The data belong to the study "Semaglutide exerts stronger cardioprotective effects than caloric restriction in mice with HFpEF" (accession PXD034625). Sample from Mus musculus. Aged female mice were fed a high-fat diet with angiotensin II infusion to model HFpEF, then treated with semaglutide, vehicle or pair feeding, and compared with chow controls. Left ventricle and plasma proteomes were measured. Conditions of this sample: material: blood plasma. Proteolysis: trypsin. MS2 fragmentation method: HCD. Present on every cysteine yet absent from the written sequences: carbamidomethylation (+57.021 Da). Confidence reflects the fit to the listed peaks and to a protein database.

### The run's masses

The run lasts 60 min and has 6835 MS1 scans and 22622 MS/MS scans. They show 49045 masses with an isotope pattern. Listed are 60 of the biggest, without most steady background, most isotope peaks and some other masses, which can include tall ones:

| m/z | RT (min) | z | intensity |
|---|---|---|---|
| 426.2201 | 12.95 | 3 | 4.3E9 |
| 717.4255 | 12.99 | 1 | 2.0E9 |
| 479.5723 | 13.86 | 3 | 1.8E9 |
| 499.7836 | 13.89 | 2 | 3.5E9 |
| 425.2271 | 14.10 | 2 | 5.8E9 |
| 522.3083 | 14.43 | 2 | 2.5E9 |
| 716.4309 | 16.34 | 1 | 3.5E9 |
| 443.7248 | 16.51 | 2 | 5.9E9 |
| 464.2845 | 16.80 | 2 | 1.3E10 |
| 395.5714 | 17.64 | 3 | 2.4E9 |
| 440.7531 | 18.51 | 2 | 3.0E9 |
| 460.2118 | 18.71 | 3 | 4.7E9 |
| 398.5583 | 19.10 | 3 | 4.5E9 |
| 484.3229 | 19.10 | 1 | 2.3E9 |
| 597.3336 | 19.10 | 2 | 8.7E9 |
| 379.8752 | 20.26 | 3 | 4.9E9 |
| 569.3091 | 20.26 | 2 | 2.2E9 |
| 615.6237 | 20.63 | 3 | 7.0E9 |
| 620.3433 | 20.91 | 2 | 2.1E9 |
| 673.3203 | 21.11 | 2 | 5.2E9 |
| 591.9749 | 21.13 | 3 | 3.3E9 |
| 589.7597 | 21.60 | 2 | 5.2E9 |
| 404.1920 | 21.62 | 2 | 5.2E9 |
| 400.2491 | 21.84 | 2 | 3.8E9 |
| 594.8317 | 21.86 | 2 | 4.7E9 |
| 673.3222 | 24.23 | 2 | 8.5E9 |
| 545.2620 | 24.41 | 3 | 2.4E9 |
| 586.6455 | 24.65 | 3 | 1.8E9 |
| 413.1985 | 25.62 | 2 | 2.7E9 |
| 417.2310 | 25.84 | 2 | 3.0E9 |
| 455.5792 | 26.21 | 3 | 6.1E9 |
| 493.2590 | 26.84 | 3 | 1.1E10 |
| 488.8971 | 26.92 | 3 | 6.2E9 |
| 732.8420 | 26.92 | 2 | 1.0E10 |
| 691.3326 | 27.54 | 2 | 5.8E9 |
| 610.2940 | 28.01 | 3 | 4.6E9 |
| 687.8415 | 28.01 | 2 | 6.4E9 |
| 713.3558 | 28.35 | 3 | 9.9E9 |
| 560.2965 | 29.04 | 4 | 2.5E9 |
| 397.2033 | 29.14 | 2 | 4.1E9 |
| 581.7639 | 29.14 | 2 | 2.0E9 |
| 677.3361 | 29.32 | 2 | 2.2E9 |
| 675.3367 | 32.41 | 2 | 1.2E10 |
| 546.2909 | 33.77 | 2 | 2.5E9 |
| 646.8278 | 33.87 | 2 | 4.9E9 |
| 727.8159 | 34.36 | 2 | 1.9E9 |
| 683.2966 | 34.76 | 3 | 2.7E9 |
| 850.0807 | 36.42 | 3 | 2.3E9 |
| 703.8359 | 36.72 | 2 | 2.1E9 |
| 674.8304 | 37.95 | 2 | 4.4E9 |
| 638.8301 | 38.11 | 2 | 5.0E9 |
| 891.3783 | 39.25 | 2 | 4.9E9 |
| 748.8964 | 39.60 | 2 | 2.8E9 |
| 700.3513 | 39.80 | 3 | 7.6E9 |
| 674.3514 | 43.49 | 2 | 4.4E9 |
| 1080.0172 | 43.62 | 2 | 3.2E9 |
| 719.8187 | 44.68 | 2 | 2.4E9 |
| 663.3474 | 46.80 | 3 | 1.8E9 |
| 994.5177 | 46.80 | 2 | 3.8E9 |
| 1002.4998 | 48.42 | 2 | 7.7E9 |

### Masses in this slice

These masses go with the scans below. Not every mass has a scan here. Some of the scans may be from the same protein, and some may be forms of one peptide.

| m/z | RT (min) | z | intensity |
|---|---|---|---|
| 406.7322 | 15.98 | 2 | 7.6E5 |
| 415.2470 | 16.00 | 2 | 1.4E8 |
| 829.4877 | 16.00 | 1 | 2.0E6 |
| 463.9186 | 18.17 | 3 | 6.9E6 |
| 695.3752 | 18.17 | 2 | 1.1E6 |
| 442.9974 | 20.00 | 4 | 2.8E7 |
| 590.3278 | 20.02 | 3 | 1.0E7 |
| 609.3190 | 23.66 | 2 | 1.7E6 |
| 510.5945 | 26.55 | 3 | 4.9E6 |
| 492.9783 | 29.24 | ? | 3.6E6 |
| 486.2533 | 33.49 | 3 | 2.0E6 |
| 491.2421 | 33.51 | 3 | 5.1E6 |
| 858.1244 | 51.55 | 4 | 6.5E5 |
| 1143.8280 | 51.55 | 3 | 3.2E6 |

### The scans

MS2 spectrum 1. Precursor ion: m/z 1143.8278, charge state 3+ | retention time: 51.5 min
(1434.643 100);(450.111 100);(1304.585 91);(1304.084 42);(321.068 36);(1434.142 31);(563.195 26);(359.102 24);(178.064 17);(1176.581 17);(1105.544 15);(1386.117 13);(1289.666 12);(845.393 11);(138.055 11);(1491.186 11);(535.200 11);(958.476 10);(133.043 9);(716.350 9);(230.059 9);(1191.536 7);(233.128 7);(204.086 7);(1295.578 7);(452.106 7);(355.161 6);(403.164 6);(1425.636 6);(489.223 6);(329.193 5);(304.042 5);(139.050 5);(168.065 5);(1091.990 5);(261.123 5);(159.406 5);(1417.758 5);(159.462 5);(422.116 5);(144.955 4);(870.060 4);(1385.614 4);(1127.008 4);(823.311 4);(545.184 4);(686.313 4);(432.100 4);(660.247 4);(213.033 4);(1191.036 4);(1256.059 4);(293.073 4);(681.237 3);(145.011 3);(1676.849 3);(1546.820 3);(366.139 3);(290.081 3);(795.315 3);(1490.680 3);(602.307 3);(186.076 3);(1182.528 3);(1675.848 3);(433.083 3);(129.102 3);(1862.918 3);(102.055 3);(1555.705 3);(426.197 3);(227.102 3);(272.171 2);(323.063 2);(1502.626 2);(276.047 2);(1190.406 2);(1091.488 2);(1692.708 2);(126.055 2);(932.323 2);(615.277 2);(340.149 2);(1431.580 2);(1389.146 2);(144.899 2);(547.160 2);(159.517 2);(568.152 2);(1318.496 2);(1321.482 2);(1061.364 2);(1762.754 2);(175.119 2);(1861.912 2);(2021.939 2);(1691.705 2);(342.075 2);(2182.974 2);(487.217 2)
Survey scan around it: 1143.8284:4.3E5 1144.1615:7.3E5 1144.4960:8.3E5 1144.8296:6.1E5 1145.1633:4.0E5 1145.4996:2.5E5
Top hit: CCELPYPEQACCGEEEKLAFIENLCGPR (almost certain, 99%)
Peak assignments: 175.119: y1, 272.171: y2, 329.193: y3, 489.223: y4, 602.307: y5, 716.350: y6, 845.393: y7, 958.476: y8, 1105.544: y9, 1176.581: y10, 1289.666: y11, 1417.758: y12, 1675.848: y14, 1861.912: y16, 2021.939: y17, 1091.488: y18^2, 1127.008: y19^2, 1191.036: y20^2, 1304.084: y22^2, 1385.614: y23^2, 1434.142: y24^2, 1490.680: y25^2, 321.068: b2, 450.111: b3, 563.195: b4, 660.247: b5, 823.311: b6, 1182.528: y20-NH3^2, 1295.578: y22-NH3^2, 1425.636: y24-NH3^2, 432.100: b3-H2O, 545.184: b4-H2O, 133.043: a1, 293.073: a2, 422.116: a3, 535.200: a4, 795.315: a6, 227.102: internal-PE, 233.128: internal-PY-CO, 261.123: internal-PY, 290.081: internal-CE, 355.161: internal-PEQ, 403.164: internal-CEL, 426.197: internal-PEQA, 487.217: internal-PYPE, 615.277: internal-PYPEQ, 686.313: internal-PYPEQA, 102.055: immonium E, 1091.990: y18^2 M+1, 1191.536: y20^2 M+1, 1304.585: y22^2 M+1, 1386.117: y23^2 M+1, 1434.643: y24^2 M+1, 1676.849: y14 M+1, 1862.918: y16 M+1

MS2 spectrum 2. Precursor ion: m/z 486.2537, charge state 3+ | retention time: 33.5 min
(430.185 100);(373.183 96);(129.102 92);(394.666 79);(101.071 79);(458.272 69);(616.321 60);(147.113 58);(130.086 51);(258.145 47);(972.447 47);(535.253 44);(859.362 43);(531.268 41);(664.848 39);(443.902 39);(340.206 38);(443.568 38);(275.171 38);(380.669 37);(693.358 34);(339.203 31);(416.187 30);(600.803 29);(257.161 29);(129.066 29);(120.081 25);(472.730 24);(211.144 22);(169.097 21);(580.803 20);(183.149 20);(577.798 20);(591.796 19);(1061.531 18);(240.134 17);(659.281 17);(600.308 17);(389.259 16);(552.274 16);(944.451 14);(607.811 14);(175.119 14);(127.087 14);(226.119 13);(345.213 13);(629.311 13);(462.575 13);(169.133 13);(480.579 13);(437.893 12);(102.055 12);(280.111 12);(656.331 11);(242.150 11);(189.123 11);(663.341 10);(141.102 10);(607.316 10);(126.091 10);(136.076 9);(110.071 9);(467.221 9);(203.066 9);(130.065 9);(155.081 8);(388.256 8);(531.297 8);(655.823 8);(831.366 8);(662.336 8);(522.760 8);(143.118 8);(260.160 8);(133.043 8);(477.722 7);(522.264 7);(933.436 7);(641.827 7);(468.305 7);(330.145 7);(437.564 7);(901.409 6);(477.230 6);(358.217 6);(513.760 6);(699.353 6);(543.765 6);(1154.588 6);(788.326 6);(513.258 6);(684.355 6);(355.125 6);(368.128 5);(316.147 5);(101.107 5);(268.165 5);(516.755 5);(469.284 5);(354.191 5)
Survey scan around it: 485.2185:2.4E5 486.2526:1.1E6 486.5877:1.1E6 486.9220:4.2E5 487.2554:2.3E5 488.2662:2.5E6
Top hit: AGPAVPQEAIPLQK and a calcium ion in place of two protons (+37.947 Da), position not fixed by the fragments (highly likely, 90%)
Peak assignments: 147.113: y1, 275.171: y2, 388.256: y3, 1061.531: y9, 531.268: y9^2, 580.803: y10^2, 616.321: y11^2, 664.848: y12^2, 443.568: y12^3, 693.358: y13^2, 462.575: y13^3, 129.066: b2, 226.119: b3, 788.326: b8, 859.362: b9, 972.447: b10, 129.102: y1-H2O, 130.086: y1-NH3, 257.161: y2-H2O, 258.145: y2-NH3, 522.264: y9-H2O^2, 522.760: y9-NH3^2, 607.316: y11-H2O^2, 607.811: y11-NH3^2, 656.331: y12-NH3^2, 684.355: y13-H2O^2, 101.071: a2, 831.366: a9, 944.451: a10, 480.579: precursor-NH3^3, 268.165: internal-PAV, 339.203: internal-PLQ, 101.107: immonium K, 443.902: y12^3 M+1

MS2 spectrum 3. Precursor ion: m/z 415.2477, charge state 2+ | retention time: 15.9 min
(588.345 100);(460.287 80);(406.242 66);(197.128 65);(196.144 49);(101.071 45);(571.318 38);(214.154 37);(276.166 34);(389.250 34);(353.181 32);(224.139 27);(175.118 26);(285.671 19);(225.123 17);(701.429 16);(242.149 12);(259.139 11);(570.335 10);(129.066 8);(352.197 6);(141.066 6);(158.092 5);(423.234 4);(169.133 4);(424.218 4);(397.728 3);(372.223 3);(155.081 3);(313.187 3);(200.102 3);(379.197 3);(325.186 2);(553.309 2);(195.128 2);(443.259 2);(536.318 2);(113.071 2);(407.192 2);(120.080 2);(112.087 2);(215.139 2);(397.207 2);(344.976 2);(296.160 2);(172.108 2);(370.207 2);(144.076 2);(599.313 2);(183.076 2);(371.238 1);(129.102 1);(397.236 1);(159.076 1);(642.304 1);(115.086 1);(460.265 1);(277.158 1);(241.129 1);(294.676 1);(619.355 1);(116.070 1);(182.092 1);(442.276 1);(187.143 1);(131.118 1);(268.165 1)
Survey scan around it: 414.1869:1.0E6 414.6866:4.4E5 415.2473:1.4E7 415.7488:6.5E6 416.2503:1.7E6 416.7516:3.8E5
Top hit: QLQALTR (almost certain, 99%)
Peak assignments: 175.118: y1, 276.166: y2, 389.250: y3, 460.287: y4, 588.345: y5, 294.676: y5^2, 701.429: y6, 242.149: b2, 370.207: b3, 158.092: y1-NH3, 259.139: y2-NH3, 371.238: y3-H2O, 372.223: y3-NH3, 442.276: y4-H2O, 443.259: y4-NH3, 570.335: y5-H2O, 571.318: y5-NH3, 285.671: y5-H2O^2, 224.139: b2-H2O, 225.123: b2-NH3, 352.197: b3-H2O, 353.181: b3-NH3, 423.234: b4-H2O, 424.218: b4-NH3, 536.318: b5-H2O, 101.071: a1, 214.154: a2, 406.242: precursor-H2O^2, 172.108: internal-QA-CO, 187.143: internal-LT-CO, 197.128: internal-LT-H2O, 200.102: internal-QA, 215.139: internal-LT, 313.187: internal-LQA, 112.087: immonium R-NH3

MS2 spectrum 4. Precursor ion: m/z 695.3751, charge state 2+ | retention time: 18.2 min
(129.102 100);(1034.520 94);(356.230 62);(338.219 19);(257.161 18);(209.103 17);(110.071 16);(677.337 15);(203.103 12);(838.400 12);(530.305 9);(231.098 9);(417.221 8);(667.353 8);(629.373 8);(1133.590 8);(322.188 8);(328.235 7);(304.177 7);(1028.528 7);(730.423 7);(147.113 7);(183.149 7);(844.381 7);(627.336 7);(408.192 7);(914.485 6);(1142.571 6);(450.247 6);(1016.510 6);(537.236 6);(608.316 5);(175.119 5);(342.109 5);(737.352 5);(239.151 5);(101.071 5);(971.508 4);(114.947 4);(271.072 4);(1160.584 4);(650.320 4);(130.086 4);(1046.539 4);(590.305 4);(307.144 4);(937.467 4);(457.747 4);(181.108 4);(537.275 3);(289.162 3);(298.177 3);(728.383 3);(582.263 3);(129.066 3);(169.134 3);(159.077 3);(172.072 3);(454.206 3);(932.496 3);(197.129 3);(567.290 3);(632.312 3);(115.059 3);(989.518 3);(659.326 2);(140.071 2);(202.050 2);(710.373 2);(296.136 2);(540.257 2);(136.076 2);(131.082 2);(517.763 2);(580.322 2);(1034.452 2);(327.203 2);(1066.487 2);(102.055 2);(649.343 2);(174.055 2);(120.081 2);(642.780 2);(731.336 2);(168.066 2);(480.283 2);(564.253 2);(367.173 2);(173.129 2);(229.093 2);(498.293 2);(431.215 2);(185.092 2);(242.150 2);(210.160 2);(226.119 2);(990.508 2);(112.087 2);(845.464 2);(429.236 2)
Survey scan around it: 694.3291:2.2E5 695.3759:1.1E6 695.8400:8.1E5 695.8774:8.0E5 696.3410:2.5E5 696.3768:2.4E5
Top hit: GAKVPVTSLETCK (almost certain, 99%)
Peak assignments: 147.113: y1, 307.144: y2, 408.192: y3, 537.236: y4, 650.320: y5, 737.352: y6, 838.400: y7, 937.467: y8, 1034.520: y9, 517.763: y9^2, 1133.590: y10, 129.066: b2, 257.161: b3, 356.230: b4, 327.203: b7^2, 129.102: y1-H2O, 130.086: y1-NH3, 632.312: y5-H2O, 1016.510: y9-H2O, 239.151: b3-H2O, 338.219: b4-H2O, 101.071: a2, 328.235: a4, 298.177: internal-PVT, 431.215: internal-TSLE, 498.293: internal-PVTSL, 627.336: internal-PVTSLE, 102.055: immonium E

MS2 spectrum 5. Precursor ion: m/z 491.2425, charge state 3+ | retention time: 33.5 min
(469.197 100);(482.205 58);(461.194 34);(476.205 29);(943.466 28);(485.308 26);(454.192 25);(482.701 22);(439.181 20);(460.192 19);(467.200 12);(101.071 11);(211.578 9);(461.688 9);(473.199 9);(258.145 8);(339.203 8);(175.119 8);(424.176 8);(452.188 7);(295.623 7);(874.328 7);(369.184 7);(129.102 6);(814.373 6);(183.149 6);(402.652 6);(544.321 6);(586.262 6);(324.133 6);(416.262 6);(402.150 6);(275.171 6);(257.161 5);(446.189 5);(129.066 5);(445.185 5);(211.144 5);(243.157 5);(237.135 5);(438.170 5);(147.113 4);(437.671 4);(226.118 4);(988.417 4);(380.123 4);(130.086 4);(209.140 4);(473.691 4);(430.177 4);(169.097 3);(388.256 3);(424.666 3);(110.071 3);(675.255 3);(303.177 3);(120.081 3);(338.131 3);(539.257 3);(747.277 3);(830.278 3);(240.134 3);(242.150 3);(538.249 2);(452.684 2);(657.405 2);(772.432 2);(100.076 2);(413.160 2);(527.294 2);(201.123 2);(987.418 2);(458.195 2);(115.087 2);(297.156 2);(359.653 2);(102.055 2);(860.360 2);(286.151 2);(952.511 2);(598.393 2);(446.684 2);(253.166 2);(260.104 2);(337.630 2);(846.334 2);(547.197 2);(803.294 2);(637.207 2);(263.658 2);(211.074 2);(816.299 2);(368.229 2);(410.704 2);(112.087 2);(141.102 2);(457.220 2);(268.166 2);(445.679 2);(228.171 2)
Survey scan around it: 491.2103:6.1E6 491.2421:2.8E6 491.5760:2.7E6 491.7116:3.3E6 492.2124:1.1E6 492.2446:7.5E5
Top hit: AGPAVPQEAIPLQK, carrying an iron(III) ion in place of three protons (+52.911 Da) at an undetermined site (about even, 40%)
Peak assignments: 147.113: y1, 275.171: y2, 388.256: y3, 485.308: y4, 243.157: y4^2, 598.393: y5, 129.066: b2, 226.118: b3, 297.156: b4, 803.294: b8, 874.328: b9, 987.418: b10, 129.102: y1-H2O, 130.086: y1-NH3, 257.161: y2-H2O, 258.145: y2-NH3, 101.071: a2, 846.334: a9

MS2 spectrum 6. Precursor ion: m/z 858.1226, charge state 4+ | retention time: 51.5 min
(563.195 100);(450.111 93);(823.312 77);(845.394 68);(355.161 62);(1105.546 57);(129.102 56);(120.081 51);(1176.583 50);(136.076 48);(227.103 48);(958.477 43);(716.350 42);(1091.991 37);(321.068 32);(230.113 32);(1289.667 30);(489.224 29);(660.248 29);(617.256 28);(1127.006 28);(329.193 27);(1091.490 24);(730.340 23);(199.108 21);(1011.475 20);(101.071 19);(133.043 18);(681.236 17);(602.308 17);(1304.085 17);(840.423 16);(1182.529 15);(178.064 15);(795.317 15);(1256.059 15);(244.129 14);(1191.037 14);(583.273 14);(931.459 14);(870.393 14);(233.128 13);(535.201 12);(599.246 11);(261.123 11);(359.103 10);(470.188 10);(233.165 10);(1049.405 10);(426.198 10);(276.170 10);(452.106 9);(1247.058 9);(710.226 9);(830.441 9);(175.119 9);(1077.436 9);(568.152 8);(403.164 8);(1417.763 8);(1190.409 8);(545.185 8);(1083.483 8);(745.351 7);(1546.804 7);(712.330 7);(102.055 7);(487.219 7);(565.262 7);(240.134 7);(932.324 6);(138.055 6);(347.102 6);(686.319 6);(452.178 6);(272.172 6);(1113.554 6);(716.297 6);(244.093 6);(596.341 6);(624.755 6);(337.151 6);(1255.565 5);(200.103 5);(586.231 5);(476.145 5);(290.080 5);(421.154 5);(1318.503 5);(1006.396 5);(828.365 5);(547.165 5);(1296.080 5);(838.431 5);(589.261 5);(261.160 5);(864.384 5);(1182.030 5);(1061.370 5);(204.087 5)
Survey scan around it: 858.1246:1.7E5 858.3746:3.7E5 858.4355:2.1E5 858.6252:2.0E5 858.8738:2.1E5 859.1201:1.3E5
The same neutral mass as scan 1, in a different charge state and at about the same time. Recurring here: that scan's y9, y10, y11, y12, y18^2, y19^2, y20^2 and y22^2.
Top hit: CCELPYPEQACCGEEEKLAFIENLCGPR (almost certain, 99%)
Peak assignments: 175.119: y1, 272.172: y2, 329.193: y3, 489.224: y4, 602.308: y5, 716.350: y6, 845.394: y7, 958.477: y8, 1105.546: y9, 1176.583: y10, 1289.667: y11, 1417.763: y12, 1546.804: y13, 838.431: y14^2, 931.459: y16^2, 1011.475: y17^2, 1091.490: y18^2, 1127.006: y19^2, 1191.037: y20^2, 1255.565: y21^2, 1304.085: y22^2, 321.068: b2, 450.111: b3, 563.195: b4, 660.248: b5, 823.312: b6, 1049.405: b8, 828.365: y7-NH3, 1182.030: y20-H2O^2, 1182.529: y20-NH3^2, 545.185: b4-H2O, 133.043: a1, 535.201: a4, 795.317: a6, 199.108: internal-PE-CO, 200.103: internal-QA, 227.103: internal-PE, 233.128: internal-PY-CO, 233.165: internal-FI-CO, 244.093: internal-EN, 261.123: internal-PY, 261.160: internal-FI, 290.080: internal-CE, 337.151: internal-PEQ-H2O, 347.102: internal-CGE, 355.161: internal-PEQ, 403.164: internal-CEL, 426.198: internal-PEQA, 476.145: internal-CGEE, 487.219: internal-PYPE, 586.231: internal-PEQAC, 686.319: internal-PYPEQA, 101.071: immonium Q, 102.055: immonium E, 120.081: immonium F, 136.076: immonium Y, 1091.991: y18^2 M+1, 1256.059: y21^2 M+1

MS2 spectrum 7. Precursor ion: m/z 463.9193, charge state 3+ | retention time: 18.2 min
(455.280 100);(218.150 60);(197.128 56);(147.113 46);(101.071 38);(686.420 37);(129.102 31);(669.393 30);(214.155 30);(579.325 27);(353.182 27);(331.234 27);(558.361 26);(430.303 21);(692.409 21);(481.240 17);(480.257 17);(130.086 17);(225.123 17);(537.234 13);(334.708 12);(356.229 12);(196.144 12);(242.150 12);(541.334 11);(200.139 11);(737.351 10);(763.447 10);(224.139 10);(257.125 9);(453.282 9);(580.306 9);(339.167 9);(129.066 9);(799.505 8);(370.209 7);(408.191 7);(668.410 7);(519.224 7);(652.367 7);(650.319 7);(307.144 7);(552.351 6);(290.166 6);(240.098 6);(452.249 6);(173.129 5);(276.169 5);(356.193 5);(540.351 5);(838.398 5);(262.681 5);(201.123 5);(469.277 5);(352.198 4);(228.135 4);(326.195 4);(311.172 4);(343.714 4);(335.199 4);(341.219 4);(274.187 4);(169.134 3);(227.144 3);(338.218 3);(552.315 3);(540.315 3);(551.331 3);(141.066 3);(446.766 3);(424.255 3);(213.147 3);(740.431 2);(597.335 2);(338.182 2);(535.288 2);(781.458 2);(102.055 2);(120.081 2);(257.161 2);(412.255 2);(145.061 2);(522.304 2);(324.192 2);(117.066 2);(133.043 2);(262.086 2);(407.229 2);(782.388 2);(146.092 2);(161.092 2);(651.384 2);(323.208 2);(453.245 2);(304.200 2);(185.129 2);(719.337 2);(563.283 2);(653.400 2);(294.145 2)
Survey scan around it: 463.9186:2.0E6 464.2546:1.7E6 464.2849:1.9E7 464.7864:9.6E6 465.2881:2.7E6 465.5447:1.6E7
Same neutral mass as scan 4, in a different charge state and at about the same time. Recurring here: scan 4's b4, y1, y2, y3, y4, y5, y6 and y7.
Top hit: GAKVPVTSLETCK (almost certain, 99%)
Peak assignments: 147.113: y1, 307.144: y2, 408.191: y3, 537.234: y4, 650.319: y5, 737.351: y6, 838.398: y7, 129.066: b2, 257.161: b3, 356.229: b4, 453.282: b5, 227.144: b5^2, 552.351: b6, 653.400: b7, 740.431: b8, 129.102: y1-H2O, 130.086: y1-NH3, 519.224: y4-H2O, 719.337: y6-H2O, 120.081: b3-H2O^2, 338.218: b4-H2O, 101.071: a2, 102.055: immonium E, 133.043: immonium C(cam)
Probable co-eluting peptide: QLQQVIAK, charge 2, m/z 464.28; its peaks: 218.150: y2, 242.150: b2, 331.234: y3, 370.209: b3, 430.303: y4, 558.361: y5, 597.335: b5, 686.420: y6, 781.458: b7, 799.505: y7

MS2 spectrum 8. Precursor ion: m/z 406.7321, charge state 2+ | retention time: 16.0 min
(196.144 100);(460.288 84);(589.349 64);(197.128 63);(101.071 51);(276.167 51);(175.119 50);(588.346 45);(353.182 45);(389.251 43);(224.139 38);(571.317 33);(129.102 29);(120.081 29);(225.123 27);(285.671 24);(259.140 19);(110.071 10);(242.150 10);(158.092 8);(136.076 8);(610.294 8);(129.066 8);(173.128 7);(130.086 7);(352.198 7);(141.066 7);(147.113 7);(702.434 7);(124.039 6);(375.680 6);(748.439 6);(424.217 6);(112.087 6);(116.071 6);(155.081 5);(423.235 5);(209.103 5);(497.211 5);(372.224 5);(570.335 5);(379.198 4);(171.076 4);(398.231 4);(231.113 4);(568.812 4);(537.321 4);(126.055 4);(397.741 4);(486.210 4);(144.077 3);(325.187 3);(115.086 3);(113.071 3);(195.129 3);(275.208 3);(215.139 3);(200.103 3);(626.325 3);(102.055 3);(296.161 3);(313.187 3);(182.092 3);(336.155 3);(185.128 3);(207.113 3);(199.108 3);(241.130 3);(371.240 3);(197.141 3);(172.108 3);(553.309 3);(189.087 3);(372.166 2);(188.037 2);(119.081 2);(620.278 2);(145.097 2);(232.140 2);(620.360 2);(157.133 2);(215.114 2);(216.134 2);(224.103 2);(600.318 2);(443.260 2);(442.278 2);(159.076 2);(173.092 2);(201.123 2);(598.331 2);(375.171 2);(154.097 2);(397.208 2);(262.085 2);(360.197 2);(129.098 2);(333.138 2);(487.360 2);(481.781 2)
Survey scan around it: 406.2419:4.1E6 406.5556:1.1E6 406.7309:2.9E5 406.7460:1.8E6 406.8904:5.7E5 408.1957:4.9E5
Top hit: Q[Ammonia-loss]LQALTR (less likely, 30%)
Peak assignments: 175.119: y1, 276.167: y2, 389.251: y3, 460.288: y4, 588.346: y5, 225.123: b2, 353.182: b3, 424.217: b4, 158.092: y1-NH3, 259.140: y2-NH3, 371.240: y3-H2O, 372.224: y3-NH3, 442.278: y4-H2O, 443.260: y4-NH3, 570.335: y5-H2O, 571.317: y5-NH3, 285.671: y5-H2O^2, 207.113: b2-H2O, 336.155: b3-NH3, 197.128: a2, 325.187: a3, 157.133: internal-AL-CO, 172.108: internal-QA-CO, 185.128: internal-AL, 200.103: internal-QA, 215.139: internal-LT, 242.150: internal-LQ, 313.187: internal-LQA, 101.071: immonium Q, 112.087: immonium R-NH3

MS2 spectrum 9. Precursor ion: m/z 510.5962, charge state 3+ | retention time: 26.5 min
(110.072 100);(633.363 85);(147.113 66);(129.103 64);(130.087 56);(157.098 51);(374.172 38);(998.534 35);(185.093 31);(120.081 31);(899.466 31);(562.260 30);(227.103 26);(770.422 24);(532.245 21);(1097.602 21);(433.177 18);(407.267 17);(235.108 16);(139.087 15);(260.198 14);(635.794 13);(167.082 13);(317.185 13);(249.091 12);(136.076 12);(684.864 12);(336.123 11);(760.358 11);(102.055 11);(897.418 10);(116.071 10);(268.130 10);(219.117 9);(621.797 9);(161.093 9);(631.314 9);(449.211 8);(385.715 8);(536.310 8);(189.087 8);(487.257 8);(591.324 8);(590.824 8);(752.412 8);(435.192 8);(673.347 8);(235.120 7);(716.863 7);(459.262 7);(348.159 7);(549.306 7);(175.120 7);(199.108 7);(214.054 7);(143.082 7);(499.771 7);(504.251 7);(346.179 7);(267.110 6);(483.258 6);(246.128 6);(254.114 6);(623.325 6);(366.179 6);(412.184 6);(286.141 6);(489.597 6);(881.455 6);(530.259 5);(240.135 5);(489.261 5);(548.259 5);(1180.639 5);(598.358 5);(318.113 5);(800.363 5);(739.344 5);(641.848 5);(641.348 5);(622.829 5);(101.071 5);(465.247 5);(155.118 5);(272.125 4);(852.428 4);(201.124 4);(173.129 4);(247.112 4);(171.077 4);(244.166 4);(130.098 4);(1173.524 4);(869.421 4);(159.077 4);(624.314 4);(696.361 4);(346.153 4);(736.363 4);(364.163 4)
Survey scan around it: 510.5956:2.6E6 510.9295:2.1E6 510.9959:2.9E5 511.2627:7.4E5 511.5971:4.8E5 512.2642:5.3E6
Top hit: PSTM[Oxidation]VVEHPEFLK (almost certain, 99%)
Peak assignments: 147.113: y1, 260.198: y2, 407.267: y3, 536.310: y4, 633.363: y5, 317.185: y5^2, 770.422: y6, 385.715: y6^2, 899.466: y7, 998.534: y8, 499.771: y8^2, 1097.602: y9, 549.306: y9^2, 622.829: y10^2, 673.347: y11^2, 716.863: y12^2, 185.093: b2, 286.141: b3, 433.177: b4, 532.245: b5, 631.314: b6, 760.358: b7, 897.418: b8, 449.211: b8^2, 562.260: b10^2, 635.794: b11^2, 129.103: y1-H2O, 130.087: y1-NH3, 752.412: y6-H2O, 881.455: y7-H2O, 1180.639: y10-CH4SO, 590.824: y10-CH4SO^2, 641.348: y11-CH4SO^2, 684.864: y12-CH4SO^2, 167.082: b2-H2O, 268.130: b3-H2O, 696.361: b7-CH4SO, 157.098: a2, 504.251: a5, 869.421: a8, 489.261: precursor-CH4SO^3, 161.093: internal-ST-CO, 171.077: internal-ST-H2O, 189.087: internal-ST, 199.108: internal-PE-CO, 219.117: internal-M[Oxidation]V-CO, 227.103: internal-PE, 235.120: internal-HP, 247.112: internal-M[Oxidation]V, 249.091: internal-TM[Oxidation], 267.110: internal-EH, 318.113: internal-STM[Oxidation]-H2O, 336.123: internal-STM[Oxidation], 346.153: internal-EHP-H2O, 346.179: internal-M[Oxidation]VV, 348.159: internal-TM[Oxidation]V, 364.163: internal-EHP, 366.179: internal-VEH, 374.172: internal-PEF, 435.192: internal-STM[Oxidation]V, 465.247: internal-VVEH, 487.257: internal-PEFL, 102.055: immonium E, 110.072: immonium H, 120.081: immonium F, 489.597: precursor-CH4SO^3 M+1, 591.324: y10-CH4SO^2 M+1, 623.325: y10^2 M+1, 641.848: y11-CH4SO^2 M+1

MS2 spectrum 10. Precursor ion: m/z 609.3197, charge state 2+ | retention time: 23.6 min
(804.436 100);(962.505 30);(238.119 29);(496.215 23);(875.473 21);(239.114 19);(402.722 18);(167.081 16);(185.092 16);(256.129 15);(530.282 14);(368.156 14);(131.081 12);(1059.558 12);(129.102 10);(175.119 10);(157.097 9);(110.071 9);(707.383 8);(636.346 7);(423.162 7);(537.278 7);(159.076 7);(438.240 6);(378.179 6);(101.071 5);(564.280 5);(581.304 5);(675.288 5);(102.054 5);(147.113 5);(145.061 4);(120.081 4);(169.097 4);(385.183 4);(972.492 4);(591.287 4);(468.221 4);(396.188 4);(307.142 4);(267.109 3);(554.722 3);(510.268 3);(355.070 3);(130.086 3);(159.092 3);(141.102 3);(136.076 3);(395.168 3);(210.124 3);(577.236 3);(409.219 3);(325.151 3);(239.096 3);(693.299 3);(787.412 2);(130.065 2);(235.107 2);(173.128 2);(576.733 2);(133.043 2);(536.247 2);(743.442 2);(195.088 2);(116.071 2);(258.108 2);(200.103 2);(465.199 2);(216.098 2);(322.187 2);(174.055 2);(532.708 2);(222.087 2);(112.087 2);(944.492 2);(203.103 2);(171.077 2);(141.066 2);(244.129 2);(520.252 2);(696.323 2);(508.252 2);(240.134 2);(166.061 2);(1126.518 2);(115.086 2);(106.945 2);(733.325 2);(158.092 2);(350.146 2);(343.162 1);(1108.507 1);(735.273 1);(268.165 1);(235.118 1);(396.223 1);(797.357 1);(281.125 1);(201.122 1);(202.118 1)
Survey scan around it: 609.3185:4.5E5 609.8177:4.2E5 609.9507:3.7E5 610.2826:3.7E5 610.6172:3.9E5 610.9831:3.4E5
Top hit: SAPSAPAVQSFR (almost certain, 99%)
Peak assignments: 175.119: y1, 322.187: y2, 409.219: y3, 537.278: y4, 636.346: y5, 707.383: y6, 804.436: y7, 402.722: y7^2, 875.473: y8, 438.240: y8^2, 962.505: y9, 1059.558: y10, 530.282: y10^2, 159.076: b2, 256.129: b3, 343.162: b4, 158.092: y1-NH3, 520.252: y4-NH3, 787.412: y7-NH3, 944.492: y9-H2O, 141.066: b2-H2O, 238.119: b3-H2O, 325.151: b4-H2O, 396.188: b5-H2O, 564.280: b7-H2O, 131.081: a2, 141.102: internal-AP-CO, 157.097: internal-PS-CO, 167.081: internal-PS-H2O, 169.097: internal-AP, 185.092: internal-PS, 216.098: internal-QS, 235.107: internal-SF, 240.134: internal-APA, 268.165: internal-PAV, 396.223: internal-PAVQ, 101.071: immonium Q, 112.087: immonium R-NH3, 120.081: immonium F

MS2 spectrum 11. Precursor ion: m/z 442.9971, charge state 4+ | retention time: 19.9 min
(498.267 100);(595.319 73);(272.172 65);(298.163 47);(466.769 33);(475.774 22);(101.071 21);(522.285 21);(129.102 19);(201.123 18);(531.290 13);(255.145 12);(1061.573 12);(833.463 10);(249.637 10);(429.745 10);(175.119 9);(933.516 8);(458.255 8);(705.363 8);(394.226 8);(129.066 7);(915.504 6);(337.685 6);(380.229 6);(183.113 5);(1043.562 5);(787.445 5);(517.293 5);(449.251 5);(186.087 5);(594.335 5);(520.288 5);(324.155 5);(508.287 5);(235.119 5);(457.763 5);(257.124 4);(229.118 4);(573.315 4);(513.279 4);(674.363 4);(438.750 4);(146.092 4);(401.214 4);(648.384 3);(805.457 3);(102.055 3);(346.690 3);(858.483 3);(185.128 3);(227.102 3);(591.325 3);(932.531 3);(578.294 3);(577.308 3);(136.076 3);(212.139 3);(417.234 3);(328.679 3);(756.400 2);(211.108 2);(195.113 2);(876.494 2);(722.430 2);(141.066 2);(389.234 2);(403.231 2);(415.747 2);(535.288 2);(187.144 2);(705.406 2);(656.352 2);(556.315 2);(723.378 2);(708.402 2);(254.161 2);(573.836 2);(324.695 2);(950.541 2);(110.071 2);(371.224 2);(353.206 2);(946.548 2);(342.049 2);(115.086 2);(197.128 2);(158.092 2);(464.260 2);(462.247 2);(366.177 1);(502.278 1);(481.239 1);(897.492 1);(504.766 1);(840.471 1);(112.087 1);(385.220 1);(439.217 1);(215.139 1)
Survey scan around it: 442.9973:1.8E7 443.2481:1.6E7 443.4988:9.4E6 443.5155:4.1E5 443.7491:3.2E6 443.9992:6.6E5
Top hit: EVKPHTLAGQLPPEPR (almost certain, 99%)
Peak assignments: 175.119: y1, 272.172: y2, 401.214: y3, 498.267: y4, 249.637: y4^2, 595.319: y5, 298.163: y5^2, 708.402: y6, 229.118: b2, 591.325: b5, 346.690: b6^2, 805.457: b7, 403.231: b7^2, 876.494: b8, 438.750: b8^2, 933.516: b9, 1061.573: b10, 531.290: b10^2, 158.092: y1-NH3, 254.161: y2-H2O, 255.145: y2-NH3, 481.239: y4-NH3, 577.308: y5-H2O, 578.294: y5-NH3, 211.108: b2-H2O, 573.315: b5-H2O, 674.363: b6-H2O, 337.685: b6-H2O^2, 787.445: b7-H2O, 394.226: b7-H2O^2, 858.483: b8-H2O, 429.745: b8-H2O^2, 915.504: b9-H2O, 458.255: b9-H2O^2, 1043.562: b10-H2O, 522.285: b10-H2O^2, 102.055: a1, 201.123: a2, 129.066: internal-AG, 185.128: internal-LA, 186.087: internal-GQ, 187.144: internal-TL-CO, 195.113: internal-PP, 197.128: internal-TL-H2O, 215.139: internal-TL, 227.102: internal-PE, 235.119: internal-PH, 257.124: internal-AGQ, 324.155: internal-PPE, 449.251: internal-PHTL, 464.260: internal-KPHT, 520.288: internal-PHTLA, 101.071: immonium Q, 110.071: immonium H, 112.087: immonium R-NH3

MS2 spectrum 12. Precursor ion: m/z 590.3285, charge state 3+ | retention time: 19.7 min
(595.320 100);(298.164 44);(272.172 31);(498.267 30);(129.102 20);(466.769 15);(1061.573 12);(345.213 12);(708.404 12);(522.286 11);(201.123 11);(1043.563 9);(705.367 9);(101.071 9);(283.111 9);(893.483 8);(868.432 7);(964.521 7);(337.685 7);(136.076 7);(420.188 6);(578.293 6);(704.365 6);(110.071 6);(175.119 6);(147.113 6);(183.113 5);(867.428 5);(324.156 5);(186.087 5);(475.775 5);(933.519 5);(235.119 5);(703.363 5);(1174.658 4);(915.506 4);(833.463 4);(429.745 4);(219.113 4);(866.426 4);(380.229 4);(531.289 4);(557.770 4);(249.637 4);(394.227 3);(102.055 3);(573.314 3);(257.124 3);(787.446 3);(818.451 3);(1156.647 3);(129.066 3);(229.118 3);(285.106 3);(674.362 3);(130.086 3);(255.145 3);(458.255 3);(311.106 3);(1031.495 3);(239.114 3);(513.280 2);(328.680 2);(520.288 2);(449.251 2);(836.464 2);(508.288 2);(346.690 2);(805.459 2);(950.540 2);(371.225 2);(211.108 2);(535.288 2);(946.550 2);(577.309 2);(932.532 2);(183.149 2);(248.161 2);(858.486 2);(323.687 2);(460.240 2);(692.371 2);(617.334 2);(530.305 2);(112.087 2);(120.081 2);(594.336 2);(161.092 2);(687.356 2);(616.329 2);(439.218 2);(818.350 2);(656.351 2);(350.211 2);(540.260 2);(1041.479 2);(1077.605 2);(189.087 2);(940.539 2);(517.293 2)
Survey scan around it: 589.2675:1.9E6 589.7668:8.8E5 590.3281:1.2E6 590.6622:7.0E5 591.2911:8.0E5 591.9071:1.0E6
The same neutral mass as scan 11, in a different charge state and at about the same time. Recurring here: that scan's b10^2, y1, y2, y4, y4^2, y5, y5^2 and y6.
Top hit: EVKPHTLAGQLPPEPR (almost certain, 99%)
Peak assignments: 175.119: y1, 272.172: y2, 498.267: y4, 249.637: y4^2, 595.320: y5, 298.164: y5^2, 708.404: y6, 836.464: y7, 893.483: y8, 964.521: y9, 1077.605: y10, 229.118: b2, 692.371: b6, 346.690: b6^2, 805.459: b7, 933.519: b9, 1061.573: b10, 531.289: b10^2, 1174.658: b11, 255.145: y2-NH3, 577.309: y5-H2O, 578.293: y5-NH3, 818.451: y7-H2O, 530.305: y10-H2O^2, 211.108: b2-H2O, 573.314: b5-H2O, 674.362: b6-H2O, 337.685: b6-H2O^2, 787.446: b7-H2O, 394.227: b7-H2O^2, 858.486: b8-H2O, 429.745: b8-H2O^2, 915.506: b9-H2O, 458.255: b9-H2O^2, 1043.563: b10-H2O, 522.286: b10-H2O^2, 1156.647: b11-H2O, 102.055: a1, 201.123: a2, 129.066: internal-AG, 186.087: internal-GQ, 235.119: internal-PH, 239.114: internal-HT, 257.124: internal-AGQ, 324.156: internal-PPE, 449.251: internal-PHTL, 520.288: internal-PHTLA, 101.071: immonium Q, 110.071: immonium H, 112.087: immonium R-NH3
Probable co-eluting peptide: M[Oxidation]YYSGVDPTK, charge 2, m/z 588.76; its peaks: 147.113: y1, 248.161: y2, 311.106: b2, 345.213: y3, 460.240: y4, 616.329: y6, 703.363: y7, 866.426: y8

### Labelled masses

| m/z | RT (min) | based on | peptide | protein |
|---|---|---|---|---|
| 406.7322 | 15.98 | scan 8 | Q[Ammonia-loss]LQALTR (only a guess) | Ecm1, if the peptide is right |
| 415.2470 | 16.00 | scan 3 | QLQALTR | Ecm1 |
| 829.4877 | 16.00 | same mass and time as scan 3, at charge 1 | QLQALTR | Ecm1 |
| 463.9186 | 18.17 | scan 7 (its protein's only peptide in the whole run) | GAKVPVTSLETCK | C1s1 (or a close relative) (rests on one peptide) |
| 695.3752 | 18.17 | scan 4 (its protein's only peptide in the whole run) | GAKVPVTSLETCK | C1s1 (or a close relative) (rests on one peptide) |
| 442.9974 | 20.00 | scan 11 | EVKPHTLAGQLPPEPR | Ecm1 |
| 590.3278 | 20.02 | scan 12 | EVKPHTLAGQLPPEPR | Ecm1 |
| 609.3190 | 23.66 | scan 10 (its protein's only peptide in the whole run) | SAPSAPAVQSFR | Uba7 (rests on one peptide) |
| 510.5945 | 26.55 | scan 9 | PSTM[Oxidation]VVEHPEFLK | Gsn |
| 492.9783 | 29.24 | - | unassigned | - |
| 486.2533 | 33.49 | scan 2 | AGPAVPQEAIPLQK with a calcium ion in place of two protons (+37.947 Da) (unlocalised) | Ecm1 |
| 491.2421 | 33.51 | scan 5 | AGPAVPQEAIPLQK with an iron(III) ion in place of three protons (+52.911 Da) (unlocalised) (only a guess) | Ecm1, if the peptide is right |
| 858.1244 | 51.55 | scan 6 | CCELPYPEQACCGEEEKLAFIENLCGPR | Ecm1 |
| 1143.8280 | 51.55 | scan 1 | CCELPYPEQACCGEEEKLAFIENLCGPR | Ecm1 |

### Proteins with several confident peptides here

- Scans 1, 2, 3, 6, 11 and 12: 4 peptides of Extracellular matrix protein 1 (Ecm1, Q61508). These scans cover residues 107-120, 148-163, 353-359 and 468-495 of its 559 residues. Scans 5 and 8 may belong here too.